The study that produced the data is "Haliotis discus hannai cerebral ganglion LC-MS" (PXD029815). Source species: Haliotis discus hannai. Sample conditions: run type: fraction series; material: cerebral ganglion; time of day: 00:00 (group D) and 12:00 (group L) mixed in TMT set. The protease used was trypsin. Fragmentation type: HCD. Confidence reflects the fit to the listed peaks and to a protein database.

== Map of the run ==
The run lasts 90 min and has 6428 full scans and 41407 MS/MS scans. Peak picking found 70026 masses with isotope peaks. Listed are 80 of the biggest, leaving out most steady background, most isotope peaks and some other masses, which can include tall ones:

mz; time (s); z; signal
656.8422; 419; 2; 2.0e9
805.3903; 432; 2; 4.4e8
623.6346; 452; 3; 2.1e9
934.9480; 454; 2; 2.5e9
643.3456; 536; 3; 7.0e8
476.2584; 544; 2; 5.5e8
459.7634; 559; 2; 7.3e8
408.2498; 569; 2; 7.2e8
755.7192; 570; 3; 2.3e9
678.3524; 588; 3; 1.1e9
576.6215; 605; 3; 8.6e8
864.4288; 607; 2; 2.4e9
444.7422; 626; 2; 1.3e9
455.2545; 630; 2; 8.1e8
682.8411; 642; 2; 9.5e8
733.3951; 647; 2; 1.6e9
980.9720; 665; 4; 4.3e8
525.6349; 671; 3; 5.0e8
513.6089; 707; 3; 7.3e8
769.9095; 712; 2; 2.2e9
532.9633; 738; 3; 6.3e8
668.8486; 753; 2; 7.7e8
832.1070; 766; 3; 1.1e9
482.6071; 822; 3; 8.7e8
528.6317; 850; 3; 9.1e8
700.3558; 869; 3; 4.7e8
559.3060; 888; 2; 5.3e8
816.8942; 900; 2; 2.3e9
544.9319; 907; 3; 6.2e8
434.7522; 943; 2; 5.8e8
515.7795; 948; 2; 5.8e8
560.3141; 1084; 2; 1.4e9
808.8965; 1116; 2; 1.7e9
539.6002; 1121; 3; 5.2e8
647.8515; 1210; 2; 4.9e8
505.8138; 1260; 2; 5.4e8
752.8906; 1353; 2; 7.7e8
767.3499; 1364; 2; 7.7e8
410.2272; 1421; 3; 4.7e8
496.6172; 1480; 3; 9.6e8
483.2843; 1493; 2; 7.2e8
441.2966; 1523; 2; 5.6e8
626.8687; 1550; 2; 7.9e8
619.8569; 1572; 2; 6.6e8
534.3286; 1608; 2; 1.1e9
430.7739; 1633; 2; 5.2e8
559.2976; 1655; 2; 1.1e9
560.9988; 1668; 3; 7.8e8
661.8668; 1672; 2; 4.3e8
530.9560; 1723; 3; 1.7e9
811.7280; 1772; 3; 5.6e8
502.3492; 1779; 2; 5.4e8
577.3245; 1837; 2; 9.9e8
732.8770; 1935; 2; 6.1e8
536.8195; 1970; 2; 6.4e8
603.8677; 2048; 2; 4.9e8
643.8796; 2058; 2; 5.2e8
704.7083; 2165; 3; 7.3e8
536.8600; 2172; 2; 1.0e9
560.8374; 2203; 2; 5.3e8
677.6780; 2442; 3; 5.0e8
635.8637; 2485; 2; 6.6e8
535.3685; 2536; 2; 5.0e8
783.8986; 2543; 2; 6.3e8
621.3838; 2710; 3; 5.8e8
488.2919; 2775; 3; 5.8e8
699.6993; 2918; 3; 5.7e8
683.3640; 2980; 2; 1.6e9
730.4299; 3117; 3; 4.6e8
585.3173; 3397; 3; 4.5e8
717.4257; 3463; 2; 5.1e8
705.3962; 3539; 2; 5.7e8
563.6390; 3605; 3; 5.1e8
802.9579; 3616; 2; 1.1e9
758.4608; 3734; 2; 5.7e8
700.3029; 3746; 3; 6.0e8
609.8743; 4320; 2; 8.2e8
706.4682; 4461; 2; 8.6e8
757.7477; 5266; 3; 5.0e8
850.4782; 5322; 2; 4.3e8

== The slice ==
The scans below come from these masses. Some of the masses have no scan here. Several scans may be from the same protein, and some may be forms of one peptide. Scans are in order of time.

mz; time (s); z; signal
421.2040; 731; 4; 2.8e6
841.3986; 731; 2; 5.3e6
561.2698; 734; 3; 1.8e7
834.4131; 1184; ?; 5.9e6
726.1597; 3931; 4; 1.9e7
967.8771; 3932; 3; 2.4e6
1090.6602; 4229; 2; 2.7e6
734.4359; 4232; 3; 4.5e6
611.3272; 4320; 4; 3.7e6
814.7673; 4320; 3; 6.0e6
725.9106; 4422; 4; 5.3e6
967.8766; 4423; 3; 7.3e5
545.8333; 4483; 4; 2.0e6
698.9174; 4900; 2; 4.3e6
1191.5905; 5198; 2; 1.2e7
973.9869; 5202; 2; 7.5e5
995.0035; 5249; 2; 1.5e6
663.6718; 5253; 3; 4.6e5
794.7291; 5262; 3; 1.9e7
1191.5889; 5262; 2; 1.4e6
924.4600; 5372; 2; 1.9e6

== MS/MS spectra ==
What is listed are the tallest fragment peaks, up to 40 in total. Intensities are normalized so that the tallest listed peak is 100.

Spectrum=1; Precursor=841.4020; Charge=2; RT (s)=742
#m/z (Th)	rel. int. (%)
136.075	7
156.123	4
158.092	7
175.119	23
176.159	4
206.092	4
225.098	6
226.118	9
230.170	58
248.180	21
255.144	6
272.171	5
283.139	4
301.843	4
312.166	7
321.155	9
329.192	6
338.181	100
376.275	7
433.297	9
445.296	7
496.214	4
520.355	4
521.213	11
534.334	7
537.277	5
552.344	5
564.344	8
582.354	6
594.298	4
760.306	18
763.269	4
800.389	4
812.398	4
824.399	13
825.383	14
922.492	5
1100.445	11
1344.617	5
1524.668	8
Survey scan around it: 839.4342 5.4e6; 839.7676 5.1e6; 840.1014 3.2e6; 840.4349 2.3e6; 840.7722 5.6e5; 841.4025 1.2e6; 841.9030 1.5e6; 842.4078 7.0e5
Assignments:
| m/z | ion |
|---|---|
| 136.075 | immonium Y |
| 158.092 | y1-NH3 |
| 175.119 | y1 |
| 225.098 | b2 |
| 226.118 | int(PQ) |
| 230.170 | intact tag |
| 321.155 | y2-NH3 |
| 338.181 | y2 |
| 445.296 | int(SK[+229.1629]) |
| 564.344 | b3-H2O |
| 582.354 | b3 |
| 760.306 | y5 |
| 763.269 | int(PQDC[+57.0215]FD) |
| 922.492 | b6 |
| 1100.445 | y8 |
| 1344.617 | b9 |
Rank 1: HSK[+229.1629]PQDC[+57.0215]FDYR [very strong, 99%]
Protein: Hemocyanin type 1 (A0A7R6RYX0, Haliotis discus)

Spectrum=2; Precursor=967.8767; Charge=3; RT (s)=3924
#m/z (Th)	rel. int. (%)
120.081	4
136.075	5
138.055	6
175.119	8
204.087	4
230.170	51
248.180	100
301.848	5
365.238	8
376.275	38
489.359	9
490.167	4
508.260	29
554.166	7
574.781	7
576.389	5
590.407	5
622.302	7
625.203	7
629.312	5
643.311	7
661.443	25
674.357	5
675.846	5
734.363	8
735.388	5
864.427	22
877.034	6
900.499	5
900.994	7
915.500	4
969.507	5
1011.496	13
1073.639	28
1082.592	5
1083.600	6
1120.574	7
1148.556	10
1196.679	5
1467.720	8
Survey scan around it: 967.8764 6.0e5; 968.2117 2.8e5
Assignments:
| m/z | ion |
|---|---|
| 120.081 | immonium F |
| 136.075 | immonium Y |
| 175.119 | y1 |
| 230.170 | intact tag |
| 365.238 | a1 |
| 508.260 | b2 |
| 574.781 | b7++ |
| 622.302 | b3 |
| 643.311 | b8++ |
| 734.363 | b10-H2O++ |
| 735.388 | b4 |
| 864.427 | b5 |
| 1011.496 | b6 |
| 1148.556 | b7 |
| 1467.720 | b10-H2O |
Rank 1: [+229.1629]-YDNLEFHHLSIPSLDATLK[+229.1629]AR isolated at M+3 [strong, 90%]
Protein: Hemocyanin type 1 (A0A7R6RYX0, Haliotis discus)

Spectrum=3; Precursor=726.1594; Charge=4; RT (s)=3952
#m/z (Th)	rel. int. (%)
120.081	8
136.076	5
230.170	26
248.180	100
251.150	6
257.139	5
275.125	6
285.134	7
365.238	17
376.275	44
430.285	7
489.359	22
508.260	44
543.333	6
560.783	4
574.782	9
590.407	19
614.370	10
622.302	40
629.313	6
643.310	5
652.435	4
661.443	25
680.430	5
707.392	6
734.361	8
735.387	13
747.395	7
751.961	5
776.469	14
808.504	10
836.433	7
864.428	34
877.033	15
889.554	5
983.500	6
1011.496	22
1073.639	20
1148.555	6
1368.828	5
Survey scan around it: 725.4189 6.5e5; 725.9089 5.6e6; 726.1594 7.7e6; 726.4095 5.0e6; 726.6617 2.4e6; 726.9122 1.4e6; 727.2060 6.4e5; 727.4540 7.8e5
Assignments:
| m/z | ion |
|---|---|
| 120.081 | immonium F |
| 136.076 | immonium Y |
| 230.170 | intact tag |
| 365.238 | a1 |
| 508.260 | b2 |
| 574.782 | b7++ |
| 622.302 | b3 |
| 643.310 | b8++ |
| 707.392 | a4 |
| 734.361 | b10-H2O++ |
| 735.387 | b4 |
| 836.433 | a5 |
| 864.428 | b5 |
| 983.500 | a6 |
| 1011.496 | b6 |
| 1148.555 | b7 |
Rank 1: [+229.1629]-YDNLEFHHLSIPSLDATLK[+229.1629]AR isolated at M+3 [moderate, 75%]
Protein: Hemocyanin type 1 (A0A7R6RYX0, Haliotis discus), if the peptide is right

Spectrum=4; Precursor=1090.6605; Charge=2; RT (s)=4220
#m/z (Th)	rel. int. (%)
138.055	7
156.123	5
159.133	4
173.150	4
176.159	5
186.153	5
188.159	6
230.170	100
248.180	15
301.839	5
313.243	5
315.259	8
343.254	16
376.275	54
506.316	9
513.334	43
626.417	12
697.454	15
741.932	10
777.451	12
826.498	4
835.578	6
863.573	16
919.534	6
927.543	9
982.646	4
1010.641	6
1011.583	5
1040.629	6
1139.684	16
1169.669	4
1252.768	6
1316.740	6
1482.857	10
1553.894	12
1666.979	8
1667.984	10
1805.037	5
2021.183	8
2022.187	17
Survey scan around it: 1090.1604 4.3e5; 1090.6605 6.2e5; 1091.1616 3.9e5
Assignments:
| m/z | ion |
|---|---|
| 230.170 | intact tag |
| 315.259 | a1 |
| 343.254 | b1 |
| 376.275 | y1 |
| 506.316 | b2 |
| 513.334 | y2 |
| 626.417 | y3 |
| 697.454 | y4 |
| 741.932 | b8++ |
| 777.451 | b9++ |
| 826.498 | y5 |
| 835.578 | a3 |
| 863.573 | b3 |
| 927.543 | y6 |
| 982.646 | a4 |
| 1010.641 | b4 |
| 1040.629 | y7 |
| 1139.684 | b5 |
| 1169.669 | y8 |
| 1252.768 | b6 |
| 1316.740 | y9 |
| 1482.857 | b8 |
| 1553.894 | b9 |
| 1666.979 | b10 |
| 1667.984 | b10 isotope |
Rank 1: [+229.1629]-LYK[+229.1629]FEITEALHK[+229.1629] isolated at M+1 [very strong, 99%]
Protein: Hemocyanin type 1 (A0A7R6RYX0, Haliotis discus)

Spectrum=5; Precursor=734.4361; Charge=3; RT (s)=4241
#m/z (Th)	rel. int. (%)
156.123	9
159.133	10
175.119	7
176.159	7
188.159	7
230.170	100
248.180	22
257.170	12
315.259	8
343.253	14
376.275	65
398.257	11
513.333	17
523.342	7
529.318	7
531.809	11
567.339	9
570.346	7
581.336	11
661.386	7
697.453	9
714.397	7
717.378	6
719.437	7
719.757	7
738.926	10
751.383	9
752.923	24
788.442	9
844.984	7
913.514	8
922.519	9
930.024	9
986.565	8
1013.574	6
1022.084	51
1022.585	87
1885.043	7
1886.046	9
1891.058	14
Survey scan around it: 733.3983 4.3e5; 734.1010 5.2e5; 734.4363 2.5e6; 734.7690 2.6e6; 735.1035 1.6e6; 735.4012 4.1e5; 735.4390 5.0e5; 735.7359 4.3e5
Assignments:
| m/z | ion |
|---|---|
| 230.170 | intact tag |
| 257.170 | y2++ |
| 315.259 | a1 |
| 343.253 | b1 |
| 376.275 | y1 |
| 513.333 | y2 |
| 531.809 | y7++ |
| 570.346 | b5++ |
| 697.453 | y4 |
| 752.923 | b8++ |
| 788.442 | b9++ |
| 844.984 | b10++ |
| 913.514 | b11++ |
| 930.024 | y11++ |
Rank 1: [+229.1629]-LYK[+229.1629]FEITEALHK[+229.1629] and a sodium ion in place of a proton (+21.982 Da), position not fixed by the fragments [strong, 90%]
Protein: Hemocyanin type 1 (A0A7R6RYX0, Haliotis discus)

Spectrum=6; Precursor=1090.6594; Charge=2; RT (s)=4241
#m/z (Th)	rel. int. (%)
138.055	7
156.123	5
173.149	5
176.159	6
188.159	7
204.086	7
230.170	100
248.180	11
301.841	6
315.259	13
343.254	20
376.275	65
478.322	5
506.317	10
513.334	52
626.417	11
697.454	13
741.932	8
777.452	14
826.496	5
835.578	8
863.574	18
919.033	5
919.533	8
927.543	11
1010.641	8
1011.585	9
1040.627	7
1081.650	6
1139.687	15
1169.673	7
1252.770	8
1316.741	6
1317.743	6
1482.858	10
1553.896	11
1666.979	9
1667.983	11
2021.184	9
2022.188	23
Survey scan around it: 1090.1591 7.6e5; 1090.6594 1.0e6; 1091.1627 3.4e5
Assignments:
| m/z | ion |
|---|---|
| 230.170 | intact tag |
| 315.259 | a1 |
| 343.254 | b1 |
| 376.275 | y1 |
| 478.322 | a2 |
| 506.317 | b2 |
| 513.334 | y2 |
| 626.417 | y3 |
| 697.454 | y4 |
| 741.932 | b8++ |
| 777.452 | b9++ |
| 826.496 | y5 |
| 835.578 | a3 |
| 863.574 | b3 |
| 919.033 | y11++ |
| 919.533 | y11++ isotope |
| 927.543 | y6 |
| 1010.641 | b4 |
| 1040.627 | y7 |
| 1081.650 | precursor-NH3++ |
| 1139.687 | b5 |
| 1169.673 | y8 |
| 1252.770 | b6 |
| 1316.741 | y9 |
| 1317.743 | y9 isotope |
| 1482.858 | b8 |
| 1553.896 | b9 |
| 1666.979 | b10 |
| 1667.983 | b10 isotope |
Rank 1: [+229.1629]-LYK[+229.1629]FEITEALHK[+229.1629] isolated at M+1 [very strong, 99%]
Protein: Hemocyanin type 1 (A0A7R6RYX0, Haliotis discus)

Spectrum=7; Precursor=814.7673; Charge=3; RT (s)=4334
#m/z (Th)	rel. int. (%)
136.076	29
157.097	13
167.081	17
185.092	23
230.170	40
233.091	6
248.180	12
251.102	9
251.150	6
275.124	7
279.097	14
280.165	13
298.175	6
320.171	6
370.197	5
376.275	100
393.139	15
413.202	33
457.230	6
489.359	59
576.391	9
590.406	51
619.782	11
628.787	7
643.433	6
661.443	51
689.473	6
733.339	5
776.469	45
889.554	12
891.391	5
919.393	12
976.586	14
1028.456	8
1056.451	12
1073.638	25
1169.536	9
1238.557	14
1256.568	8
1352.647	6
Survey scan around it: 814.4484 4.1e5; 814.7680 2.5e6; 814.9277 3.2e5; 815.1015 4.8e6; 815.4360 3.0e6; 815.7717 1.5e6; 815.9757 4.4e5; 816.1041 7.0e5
Assignments:
| m/z | ion |
|---|---|
| 136.076 | immonium Y |
| 157.097 | int(PS-CO) |
| 167.081 | int(PS-H2O) |
| 185.092 | int(PS) |
| 230.170 | intact tag |
| 251.102 | a2 |
| 251.150 | int(HL) |
| 275.124 | int(HH) |
| 279.097 | b2 |
| 280.165 | int(SIP-H2O) |
| 298.175 | int(SIP) |
| 376.275 | y1 |
| 393.139 | b3 |
| 413.202 | int(PSLD) |
| 489.359 | y2 |
| 590.406 | y3 |
| 619.782 | b10-H2O++ |
| 628.787 | b10++ |
| 643.433 | y4-H2O |
| 661.443 | y4 |
| 776.469 | y5 |
| 889.554 | y6 |
| 891.391 | a7 |
| 919.393 | b7 |
| 976.586 | y7 |
| 1028.456 | a8 |
| 1056.451 | b8 |
| 1073.638 | y8 |
| 1169.536 | b9 |
| 1238.557 | b10-H2O |
| 1256.568 | b10 |
Rank 1: YDNLEFHHLSIPSLDATLK[+229.1629] [very strong, 99%]
Protein: Hemocyanin type 1 (A0A7R6RYX0, Haliotis discus)

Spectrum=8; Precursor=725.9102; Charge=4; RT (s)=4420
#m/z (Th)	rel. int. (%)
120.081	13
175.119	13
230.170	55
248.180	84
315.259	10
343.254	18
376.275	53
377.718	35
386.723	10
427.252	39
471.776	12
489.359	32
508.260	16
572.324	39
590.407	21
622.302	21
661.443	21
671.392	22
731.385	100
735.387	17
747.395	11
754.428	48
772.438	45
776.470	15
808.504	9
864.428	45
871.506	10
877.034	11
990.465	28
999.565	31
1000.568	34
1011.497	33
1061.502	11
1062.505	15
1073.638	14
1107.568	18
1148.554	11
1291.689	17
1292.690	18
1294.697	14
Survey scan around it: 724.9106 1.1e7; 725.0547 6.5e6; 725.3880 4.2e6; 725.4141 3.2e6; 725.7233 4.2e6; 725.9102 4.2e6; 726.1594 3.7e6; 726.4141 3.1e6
Assignments:
| m/z | ion |
|---|---|
| 120.081 | immonium F |
| 175.119 | y1 |
| 230.170 | intact tag |
| 508.260 | b2 |
| 622.302 | b3 |
| 735.387 | b4 |
| 864.428 | b5 |
| 1011.497 | b6 |
| 1148.554 | b7 |
Rank 1: [+229.1629]-YDNLEFHHLSIPSLDATLK[+229.1629]AR isolated at M+2 [moderate, 80%]
Protein: Hemocyanin type 1 (A0A7R6RYX0, Haliotis discus), if the peptide is right

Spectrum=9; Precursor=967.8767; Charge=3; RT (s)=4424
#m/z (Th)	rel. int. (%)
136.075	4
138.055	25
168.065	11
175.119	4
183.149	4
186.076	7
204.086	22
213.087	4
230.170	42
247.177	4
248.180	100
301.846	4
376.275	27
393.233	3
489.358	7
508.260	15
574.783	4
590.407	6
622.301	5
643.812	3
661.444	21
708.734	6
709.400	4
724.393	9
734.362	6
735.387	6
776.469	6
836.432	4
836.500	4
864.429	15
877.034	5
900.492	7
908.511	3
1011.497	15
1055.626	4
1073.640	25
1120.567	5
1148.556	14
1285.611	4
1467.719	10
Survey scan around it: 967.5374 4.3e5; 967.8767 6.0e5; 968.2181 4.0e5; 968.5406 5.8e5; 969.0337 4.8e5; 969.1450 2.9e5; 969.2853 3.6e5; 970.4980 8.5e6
Assignments:
| m/z | ion |
|---|---|
| 136.075 | immonium Y |
| 175.119 | y1 |
| 230.170 | intact tag |
| 393.233 | b1 |
| 508.260 | b2 |
| 574.783 | b7++ |
| 622.301 | b3 |
| 734.362 | b10-H2O++ |
| 735.387 | b4 |
| 836.432 | a5 |
| 864.429 | b5 |
| 1011.497 | b6 |
| 1120.567 | a7 |
| 1148.556 | b7 |
| 1285.611 | b8 |
| 1467.719 | b10-H2O |
Rank 1: [+229.1629]-YDNLEFHHLSIPSLDATLK[+229.1629]AR isolated at M+3 [strong, 90%]
Protein: Hemocyanin type 1 (A0A7R6RYX0, Haliotis discus)

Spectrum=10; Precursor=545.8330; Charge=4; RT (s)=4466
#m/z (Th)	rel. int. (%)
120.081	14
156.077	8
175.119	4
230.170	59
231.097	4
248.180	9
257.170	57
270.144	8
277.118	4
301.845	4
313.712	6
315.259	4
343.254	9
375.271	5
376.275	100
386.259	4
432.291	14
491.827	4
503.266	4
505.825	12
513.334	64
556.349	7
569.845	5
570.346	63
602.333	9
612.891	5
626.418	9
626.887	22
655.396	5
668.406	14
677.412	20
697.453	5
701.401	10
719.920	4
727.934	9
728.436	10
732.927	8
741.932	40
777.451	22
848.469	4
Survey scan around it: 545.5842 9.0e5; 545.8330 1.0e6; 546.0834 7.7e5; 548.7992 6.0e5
Assignments:
| m/z | ion |
|---|---|
| 120.081 | immonium F |
| 230.170 | intact tag |
| 231.097 | int(TE) |
| 257.170 | y2++ |
| 277.118 | int(FE) |
| 313.712 | y3++ |
| 315.259 | a1 |
| 343.254 | b1 |
| 376.275 | y1 |
| 432.291 | b3++ |
| 505.825 | b4++ |
| 513.334 | y2 |
| 570.346 | b5++ |
| 626.418 | y3 |
| 626.887 | b6++ |
| 668.406 | b7-H2O++ |
| 677.412 | b7++ |
| 697.453 | y4 |
| 732.927 | b8-H2O++ |
| 741.932 | b8++ |
| 777.451 | b9++ |
Rank 1: [+229.1629]-LYK[+229.1629]FEITEALHK[+229.1629] isolated at M+1 [very strong, 99%]
Protein: Hemocyanin type 1 (A0A7R6RYX0, Haliotis discus)

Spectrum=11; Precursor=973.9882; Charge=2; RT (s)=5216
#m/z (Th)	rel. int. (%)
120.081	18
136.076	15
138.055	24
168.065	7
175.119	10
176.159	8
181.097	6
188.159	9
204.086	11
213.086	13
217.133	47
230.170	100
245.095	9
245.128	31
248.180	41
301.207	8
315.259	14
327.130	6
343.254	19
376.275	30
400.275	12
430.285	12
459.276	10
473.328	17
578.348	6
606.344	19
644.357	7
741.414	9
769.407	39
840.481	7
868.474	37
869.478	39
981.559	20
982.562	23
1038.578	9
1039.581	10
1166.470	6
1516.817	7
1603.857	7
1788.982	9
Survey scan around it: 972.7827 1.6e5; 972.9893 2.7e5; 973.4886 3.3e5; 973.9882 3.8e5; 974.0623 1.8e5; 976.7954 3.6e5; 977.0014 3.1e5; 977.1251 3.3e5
Assignments:
| m/z | ion |
|---|---|
| 120.081 | immonium F |
| 136.076 | immonium Y |
| 230.170 | intact tag |
| 301.207 | b1 |
| 459.276 | b3 |
| 578.348 | a4 |
| 606.344 | b4 |
| 741.414 | a5 |
| 769.407 | b5 |
| 840.481 | a6 |
| 868.474 | b6 |
| 869.478 | b6 isotope |
| 981.559 | b7 |
| 982.562 | b7 isotope |
| 1038.578 | b8 |
| 1039.581 | b8 isotope |
Rank 1: [+229.1629]-AGTFYVLGGETEMPFV [moderate, 80%]
Protein: Hemocyanin type 1 (A0A7R6RYX0, Haliotis discus), if the peptide is right

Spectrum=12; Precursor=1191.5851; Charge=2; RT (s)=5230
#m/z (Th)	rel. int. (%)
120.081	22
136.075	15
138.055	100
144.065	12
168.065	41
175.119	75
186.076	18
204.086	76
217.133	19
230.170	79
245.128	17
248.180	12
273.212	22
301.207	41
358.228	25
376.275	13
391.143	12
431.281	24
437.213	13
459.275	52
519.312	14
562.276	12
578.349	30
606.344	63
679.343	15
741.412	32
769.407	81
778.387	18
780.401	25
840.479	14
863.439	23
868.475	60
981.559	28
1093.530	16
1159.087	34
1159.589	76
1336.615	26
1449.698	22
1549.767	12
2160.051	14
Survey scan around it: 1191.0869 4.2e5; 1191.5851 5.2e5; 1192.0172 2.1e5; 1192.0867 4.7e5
Assignments:
| m/z | ion |
|---|---|
| 120.081 | immonium F |
| 136.075 | immonium Y |
| 175.119 | y1 |
| 217.133 | int(PF-CO) |
| 230.170 | intact tag |
| 245.128 | int(PF) |
| 273.212 | a1 |
| 301.207 | b1 |
| 358.228 | b2 |
| 431.281 | a3 |
| 437.213 | y3 |
| 459.275 | b3 |
| 578.349 | a4 |
| 606.344 | b4 |
| 741.412 | a5 |
| 769.407 | b5 |
| 780.401 | y6 |
| 840.479 | a6 |
| 863.439 | y7-CH4SO |
| 868.475 | b6 |
| 981.559 | b7 |
| 1093.530 | y9-CH4SO |
| 1159.087 | precursor-CH4SO++ |
| 1159.589 | precursor-CH4SO++ isotope |
| 1336.615 | y12-CH4SO |
| 1449.698 | y13-CH4SO |
Rank 1: [+229.1629]-AGTFYVLGGETEM[+15.9949]PFVFDR isolated at M+1 [very strong, 98%]
Protein: Hemocyanin type 1 (A0A7R6RYX0, Haliotis discus)

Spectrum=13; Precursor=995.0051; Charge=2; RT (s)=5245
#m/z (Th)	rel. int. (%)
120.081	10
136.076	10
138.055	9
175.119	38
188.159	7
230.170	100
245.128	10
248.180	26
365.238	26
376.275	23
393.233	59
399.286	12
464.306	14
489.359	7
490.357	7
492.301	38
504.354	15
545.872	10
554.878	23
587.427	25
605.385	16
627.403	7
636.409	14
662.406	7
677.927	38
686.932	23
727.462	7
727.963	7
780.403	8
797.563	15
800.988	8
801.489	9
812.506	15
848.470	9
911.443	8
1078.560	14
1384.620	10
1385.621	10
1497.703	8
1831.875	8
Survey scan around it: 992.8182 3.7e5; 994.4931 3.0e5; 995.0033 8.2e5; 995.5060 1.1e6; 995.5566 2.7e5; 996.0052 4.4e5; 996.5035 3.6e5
Assignments:
| m/z | ion |
|---|---|
| 120.081 | immonium F |
| 136.076 | immonium Y |
| 175.119 | y1 |
| 230.170 | intact tag |
| 365.238 | a1 |
| 393.233 | b1 |
| 464.306 | a2 |
| 492.301 | b2 |
| 605.385 | b3 |
| 662.406 | b4 |
| 780.403 | y6 |
| 848.470 | b6 |
| 911.443 | y7 |
| 1078.560 | b8 |
| 1384.620 | y12 |
| 1385.621 | y12 isotope |
| 1497.703 | y13 |
Rank 1: [+229.1629]-YVLGGETEMPFVFDR [very strong, 99%]
Protein: Hemocyanin type 1 (A0A7R6RYX0, Haliotis discus)

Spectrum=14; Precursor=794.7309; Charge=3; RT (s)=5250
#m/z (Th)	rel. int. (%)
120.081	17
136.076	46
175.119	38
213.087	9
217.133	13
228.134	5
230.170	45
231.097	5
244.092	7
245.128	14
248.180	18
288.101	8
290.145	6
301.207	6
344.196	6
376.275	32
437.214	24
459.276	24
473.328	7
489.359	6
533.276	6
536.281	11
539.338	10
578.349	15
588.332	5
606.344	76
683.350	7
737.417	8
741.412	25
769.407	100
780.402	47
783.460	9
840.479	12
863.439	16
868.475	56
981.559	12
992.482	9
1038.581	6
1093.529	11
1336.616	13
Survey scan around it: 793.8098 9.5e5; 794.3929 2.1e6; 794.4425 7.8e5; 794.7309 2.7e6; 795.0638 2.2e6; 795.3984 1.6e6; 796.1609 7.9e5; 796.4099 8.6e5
Assignments:
| m/z | ion |
|---|---|
| 120.081 | immonium F |
| 136.076 | immonium Y |
| 175.119 | y1 |
| 213.087 | int(ET-H2O) |
| 217.133 | int(PF-CO) |
| 228.134 | int(LGG) |
| 230.170 | intact tag |
| 231.097 | int(ET) |
| 244.092 | int(GGE) |
| 245.128 | int(PF) |
| 290.145 | y2 |
| 301.207 | b1 |
| 344.196 | int(PFV) |
| 437.214 | y3 |
| 459.276 | b3 |
| 536.281 | y4 |
| 578.349 | a4 |
| 588.332 | b4-H2O |
| 606.344 | b4 |
| 683.350 | y5 |
| 741.412 | a5 |
| 769.407 | b5 |
| 780.402 | y6 |
| 840.479 | a6 |
| 863.439 | y7-CH4SO |
| 868.475 | b6 |
| 981.559 | b7 |
| 992.482 | y8-CH4SO |
| 1038.581 | b8 |
| 1093.529 | y9-CH4SO |
| 1336.616 | y12-CH4SO |
Rank 1: [+229.1629]-AGTFYVLGGETEM[+15.9949]PFVFDR isolated at M+1 [very strong, 99%]
Protein: Hemocyanin type 1 (A0A7R6RYX0, Haliotis discus)

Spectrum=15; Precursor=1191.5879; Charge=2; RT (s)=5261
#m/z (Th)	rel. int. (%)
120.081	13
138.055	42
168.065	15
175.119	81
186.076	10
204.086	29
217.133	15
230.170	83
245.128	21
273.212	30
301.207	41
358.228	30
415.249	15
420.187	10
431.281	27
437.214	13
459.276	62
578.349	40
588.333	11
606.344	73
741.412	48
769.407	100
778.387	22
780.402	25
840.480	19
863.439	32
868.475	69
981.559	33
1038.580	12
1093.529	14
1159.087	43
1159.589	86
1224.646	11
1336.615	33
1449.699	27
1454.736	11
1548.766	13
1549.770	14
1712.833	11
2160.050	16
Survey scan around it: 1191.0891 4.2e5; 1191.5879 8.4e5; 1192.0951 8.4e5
Assignments:
| m/z | ion |
|---|---|
| 120.081 | immonium F |
| 175.119 | y1 |
| 217.133 | int(PF-CO) |
| 230.170 | intact tag |
| 245.128 | int(PF) |
| 273.212 | a1 |
| 301.207 | b1 |
| 358.228 | b2 |
| 420.187 | y3-NH3 |
| 431.281 | a3 |
| 437.214 | y3 |
| 459.276 | b3 |
| 578.349 | a4 |
| 588.333 | b4-H2O |
| 606.344 | b4 |
| 741.412 | a5 |
| 769.407 | b5 |
| 780.402 | y6 |
| 840.480 | a6 |
| 863.439 | y7-CH4SO |
| 868.475 | b6 |
| 981.559 | b7 |
| 1038.580 | b8 |
| 1093.529 | y9-CH4SO |
| 1159.087 | precursor-CH4SO++ |
| 1159.589 | precursor-CH4SO++ isotope |
| 1224.646 | b10 |
| 1336.615 | y12-CH4SO |
| 1449.699 | y13-CH4SO |
| 1454.736 | b12 |
| 1548.766 | y14-CH4SO |
| 1549.770 | y14-CH4SO isotope |
Rank 1: [+229.1629]-AGTFYVLGGETEM[+15.9949]PFVFDR isolated at M+1 [very strong, 98%]
Protein: Hemocyanin type 1 (A0A7R6RYX0, Haliotis discus)

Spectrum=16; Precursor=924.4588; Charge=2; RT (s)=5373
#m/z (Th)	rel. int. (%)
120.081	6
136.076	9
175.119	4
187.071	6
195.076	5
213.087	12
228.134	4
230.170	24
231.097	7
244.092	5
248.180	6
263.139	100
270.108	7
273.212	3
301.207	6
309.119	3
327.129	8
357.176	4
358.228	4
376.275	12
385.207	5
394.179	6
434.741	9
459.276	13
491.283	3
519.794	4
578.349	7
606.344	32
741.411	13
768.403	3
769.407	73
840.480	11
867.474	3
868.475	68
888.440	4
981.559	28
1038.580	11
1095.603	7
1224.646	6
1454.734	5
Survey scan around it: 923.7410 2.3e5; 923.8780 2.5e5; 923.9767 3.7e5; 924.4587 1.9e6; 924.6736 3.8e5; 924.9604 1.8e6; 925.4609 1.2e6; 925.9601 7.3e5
Assignments:
| m/z | ion |
|---|---|
| 120.081 | immonium F |
| 136.076 | immonium Y |
| 187.071 | int(GE) |
| 213.087 | int(ET-H2O) |
| 228.134 | int(LGG) |
| 230.170 | intact tag |
| 231.097 | int(ET) |
| 244.092 | int(GGE) |
| 263.139 | y2 |
| 273.212 | a1 |
| 301.207 | b1 |
| 357.176 | int(LGGE) |
| 358.228 | b2 |
| 394.179 | y3 |
| 459.276 | b3 |
| 578.349 | a4 |
| 606.344 | b4 |
| 741.411 | a5 |
| 769.407 | b5 |
| 840.480 | a6 |
| 868.475 | b6 |
| 981.559 | b7 |
| 1038.580 | b8 |
| 1095.603 | b9 |
| 1224.646 | b10 |
| 1454.734 | b12 |
Rank 1: [+229.1629]-AGTFYVLGGETEMPF [very strong, 99%]
Protein: Hemocyanin type 1 (A0A7R6RYX0, Haliotis discus)

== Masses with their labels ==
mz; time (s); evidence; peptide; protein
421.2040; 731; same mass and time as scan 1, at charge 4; HSK[+229.1629]PQDC[+57.0215]FDYR; Hemocyanin type 1 (A0A7R6RYX0)
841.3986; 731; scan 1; HSK[+229.1629]PQDC[+57.0215]FDYR; Hemocyanin type 1 (A0A7R6RYX0)
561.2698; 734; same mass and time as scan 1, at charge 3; HSK[+229.1629]PQDC[+57.0215]FDYR; Hemocyanin type 1 (A0A7R6RYX0)
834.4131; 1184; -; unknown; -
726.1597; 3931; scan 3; [+229.1629]-YDNLEFHHLSIPSLDATLK[+229.1629]AR isolated at M+3 (uncertain); Hemocyanin type 1 (A0A7R6RYX0), if the peptide is right
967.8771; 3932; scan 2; [+229.1629]-YDNLEFHHLSIPSLDATLK[+229.1629]AR isolated at M+3; Hemocyanin type 1 (A0A7R6RYX0)
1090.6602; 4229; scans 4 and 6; [+229.1629]-LYK[+229.1629]FEITEALHK[+229.1629] isolated at M+1; Hemocyanin type 1 (A0A7R6RYX0)
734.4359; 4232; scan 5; [+229.1629]-LYK[+229.1629]FEITEALHK[+229.1629] + a sodium ion in place of a proton (+21.982 Da) (site open); Hemocyanin type 1 (A0A7R6RYX0)
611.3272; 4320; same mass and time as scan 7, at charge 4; YDNLEFHHLSIPSLDATLK[+229.1629]; Hemocyanin type 1 (A0A7R6RYX0)
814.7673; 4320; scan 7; YDNLEFHHLSIPSLDATLK[+229.1629]; Hemocyanin type 1 (A0A7R6RYX0)
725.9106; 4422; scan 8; [+229.1629]-YDNLEFHHLSIPSLDATLK[+229.1629]AR isolated at M+2 (uncertain); Hemocyanin type 1 (A0A7R6RYX0), if the peptide is right
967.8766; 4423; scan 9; [+229.1629]-YDNLEFHHLSIPSLDATLK[+229.1629]AR isolated at M+3; Hemocyanin type 1 (A0A7R6RYX0)
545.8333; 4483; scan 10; [+229.1629]-LYK[+229.1629]FEITEALHK[+229.1629] isolated at M+1; Hemocyanin type 1 (A0A7R6RYX0)
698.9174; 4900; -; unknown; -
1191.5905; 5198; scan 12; [+229.1629]-AGTFYVLGGETEM[+15.9949]PFVFDR isolated at M+1; Hemocyanin type 1 (A0A7R6RYX0)
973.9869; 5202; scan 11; [+229.1629]-AGTFYVLGGETEMPFV (uncertain); Hemocyanin type 1 (A0A7R6RYX0), if the peptide is right
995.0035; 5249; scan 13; [+229.1629]-YVLGGETEMPFVFDR; Hemocyanin type 1 (A0A7R6RYX0)
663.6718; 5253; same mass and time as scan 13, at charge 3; [+229.1629]-YVLGGETEMPFVFDR; Hemocyanin type 1 (A0A7R6RYX0)
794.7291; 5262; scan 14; [+229.1629]-AGTFYVLGGETEM[+15.9949]PFVFDR isolated at M+1; Hemocyanin type 1 (A0A7R6RYX0)
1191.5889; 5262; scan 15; [+229.1629]-AGTFYVLGGETEM[+15.9949]PFVFDR isolated at M+1; Hemocyanin type 1 (A0A7R6RYX0)
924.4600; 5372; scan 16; [+229.1629]-AGTFYVLGGETEMPF; Hemocyanin type 1 (A0A7R6RYX0)

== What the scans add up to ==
- Scans 1, 2, 4, 5, 6, 7, 9, 10, 12, 13, 14, 15 and 16: 7 peptides of Hemocyanin type 1 (A0A7R6RYX0, Haliotis discus). These scans cover residues 1524-1534, 1541-1561 and 1601-1631 of its 3420 residues. Scans 3, 8 and 11 may belong here too.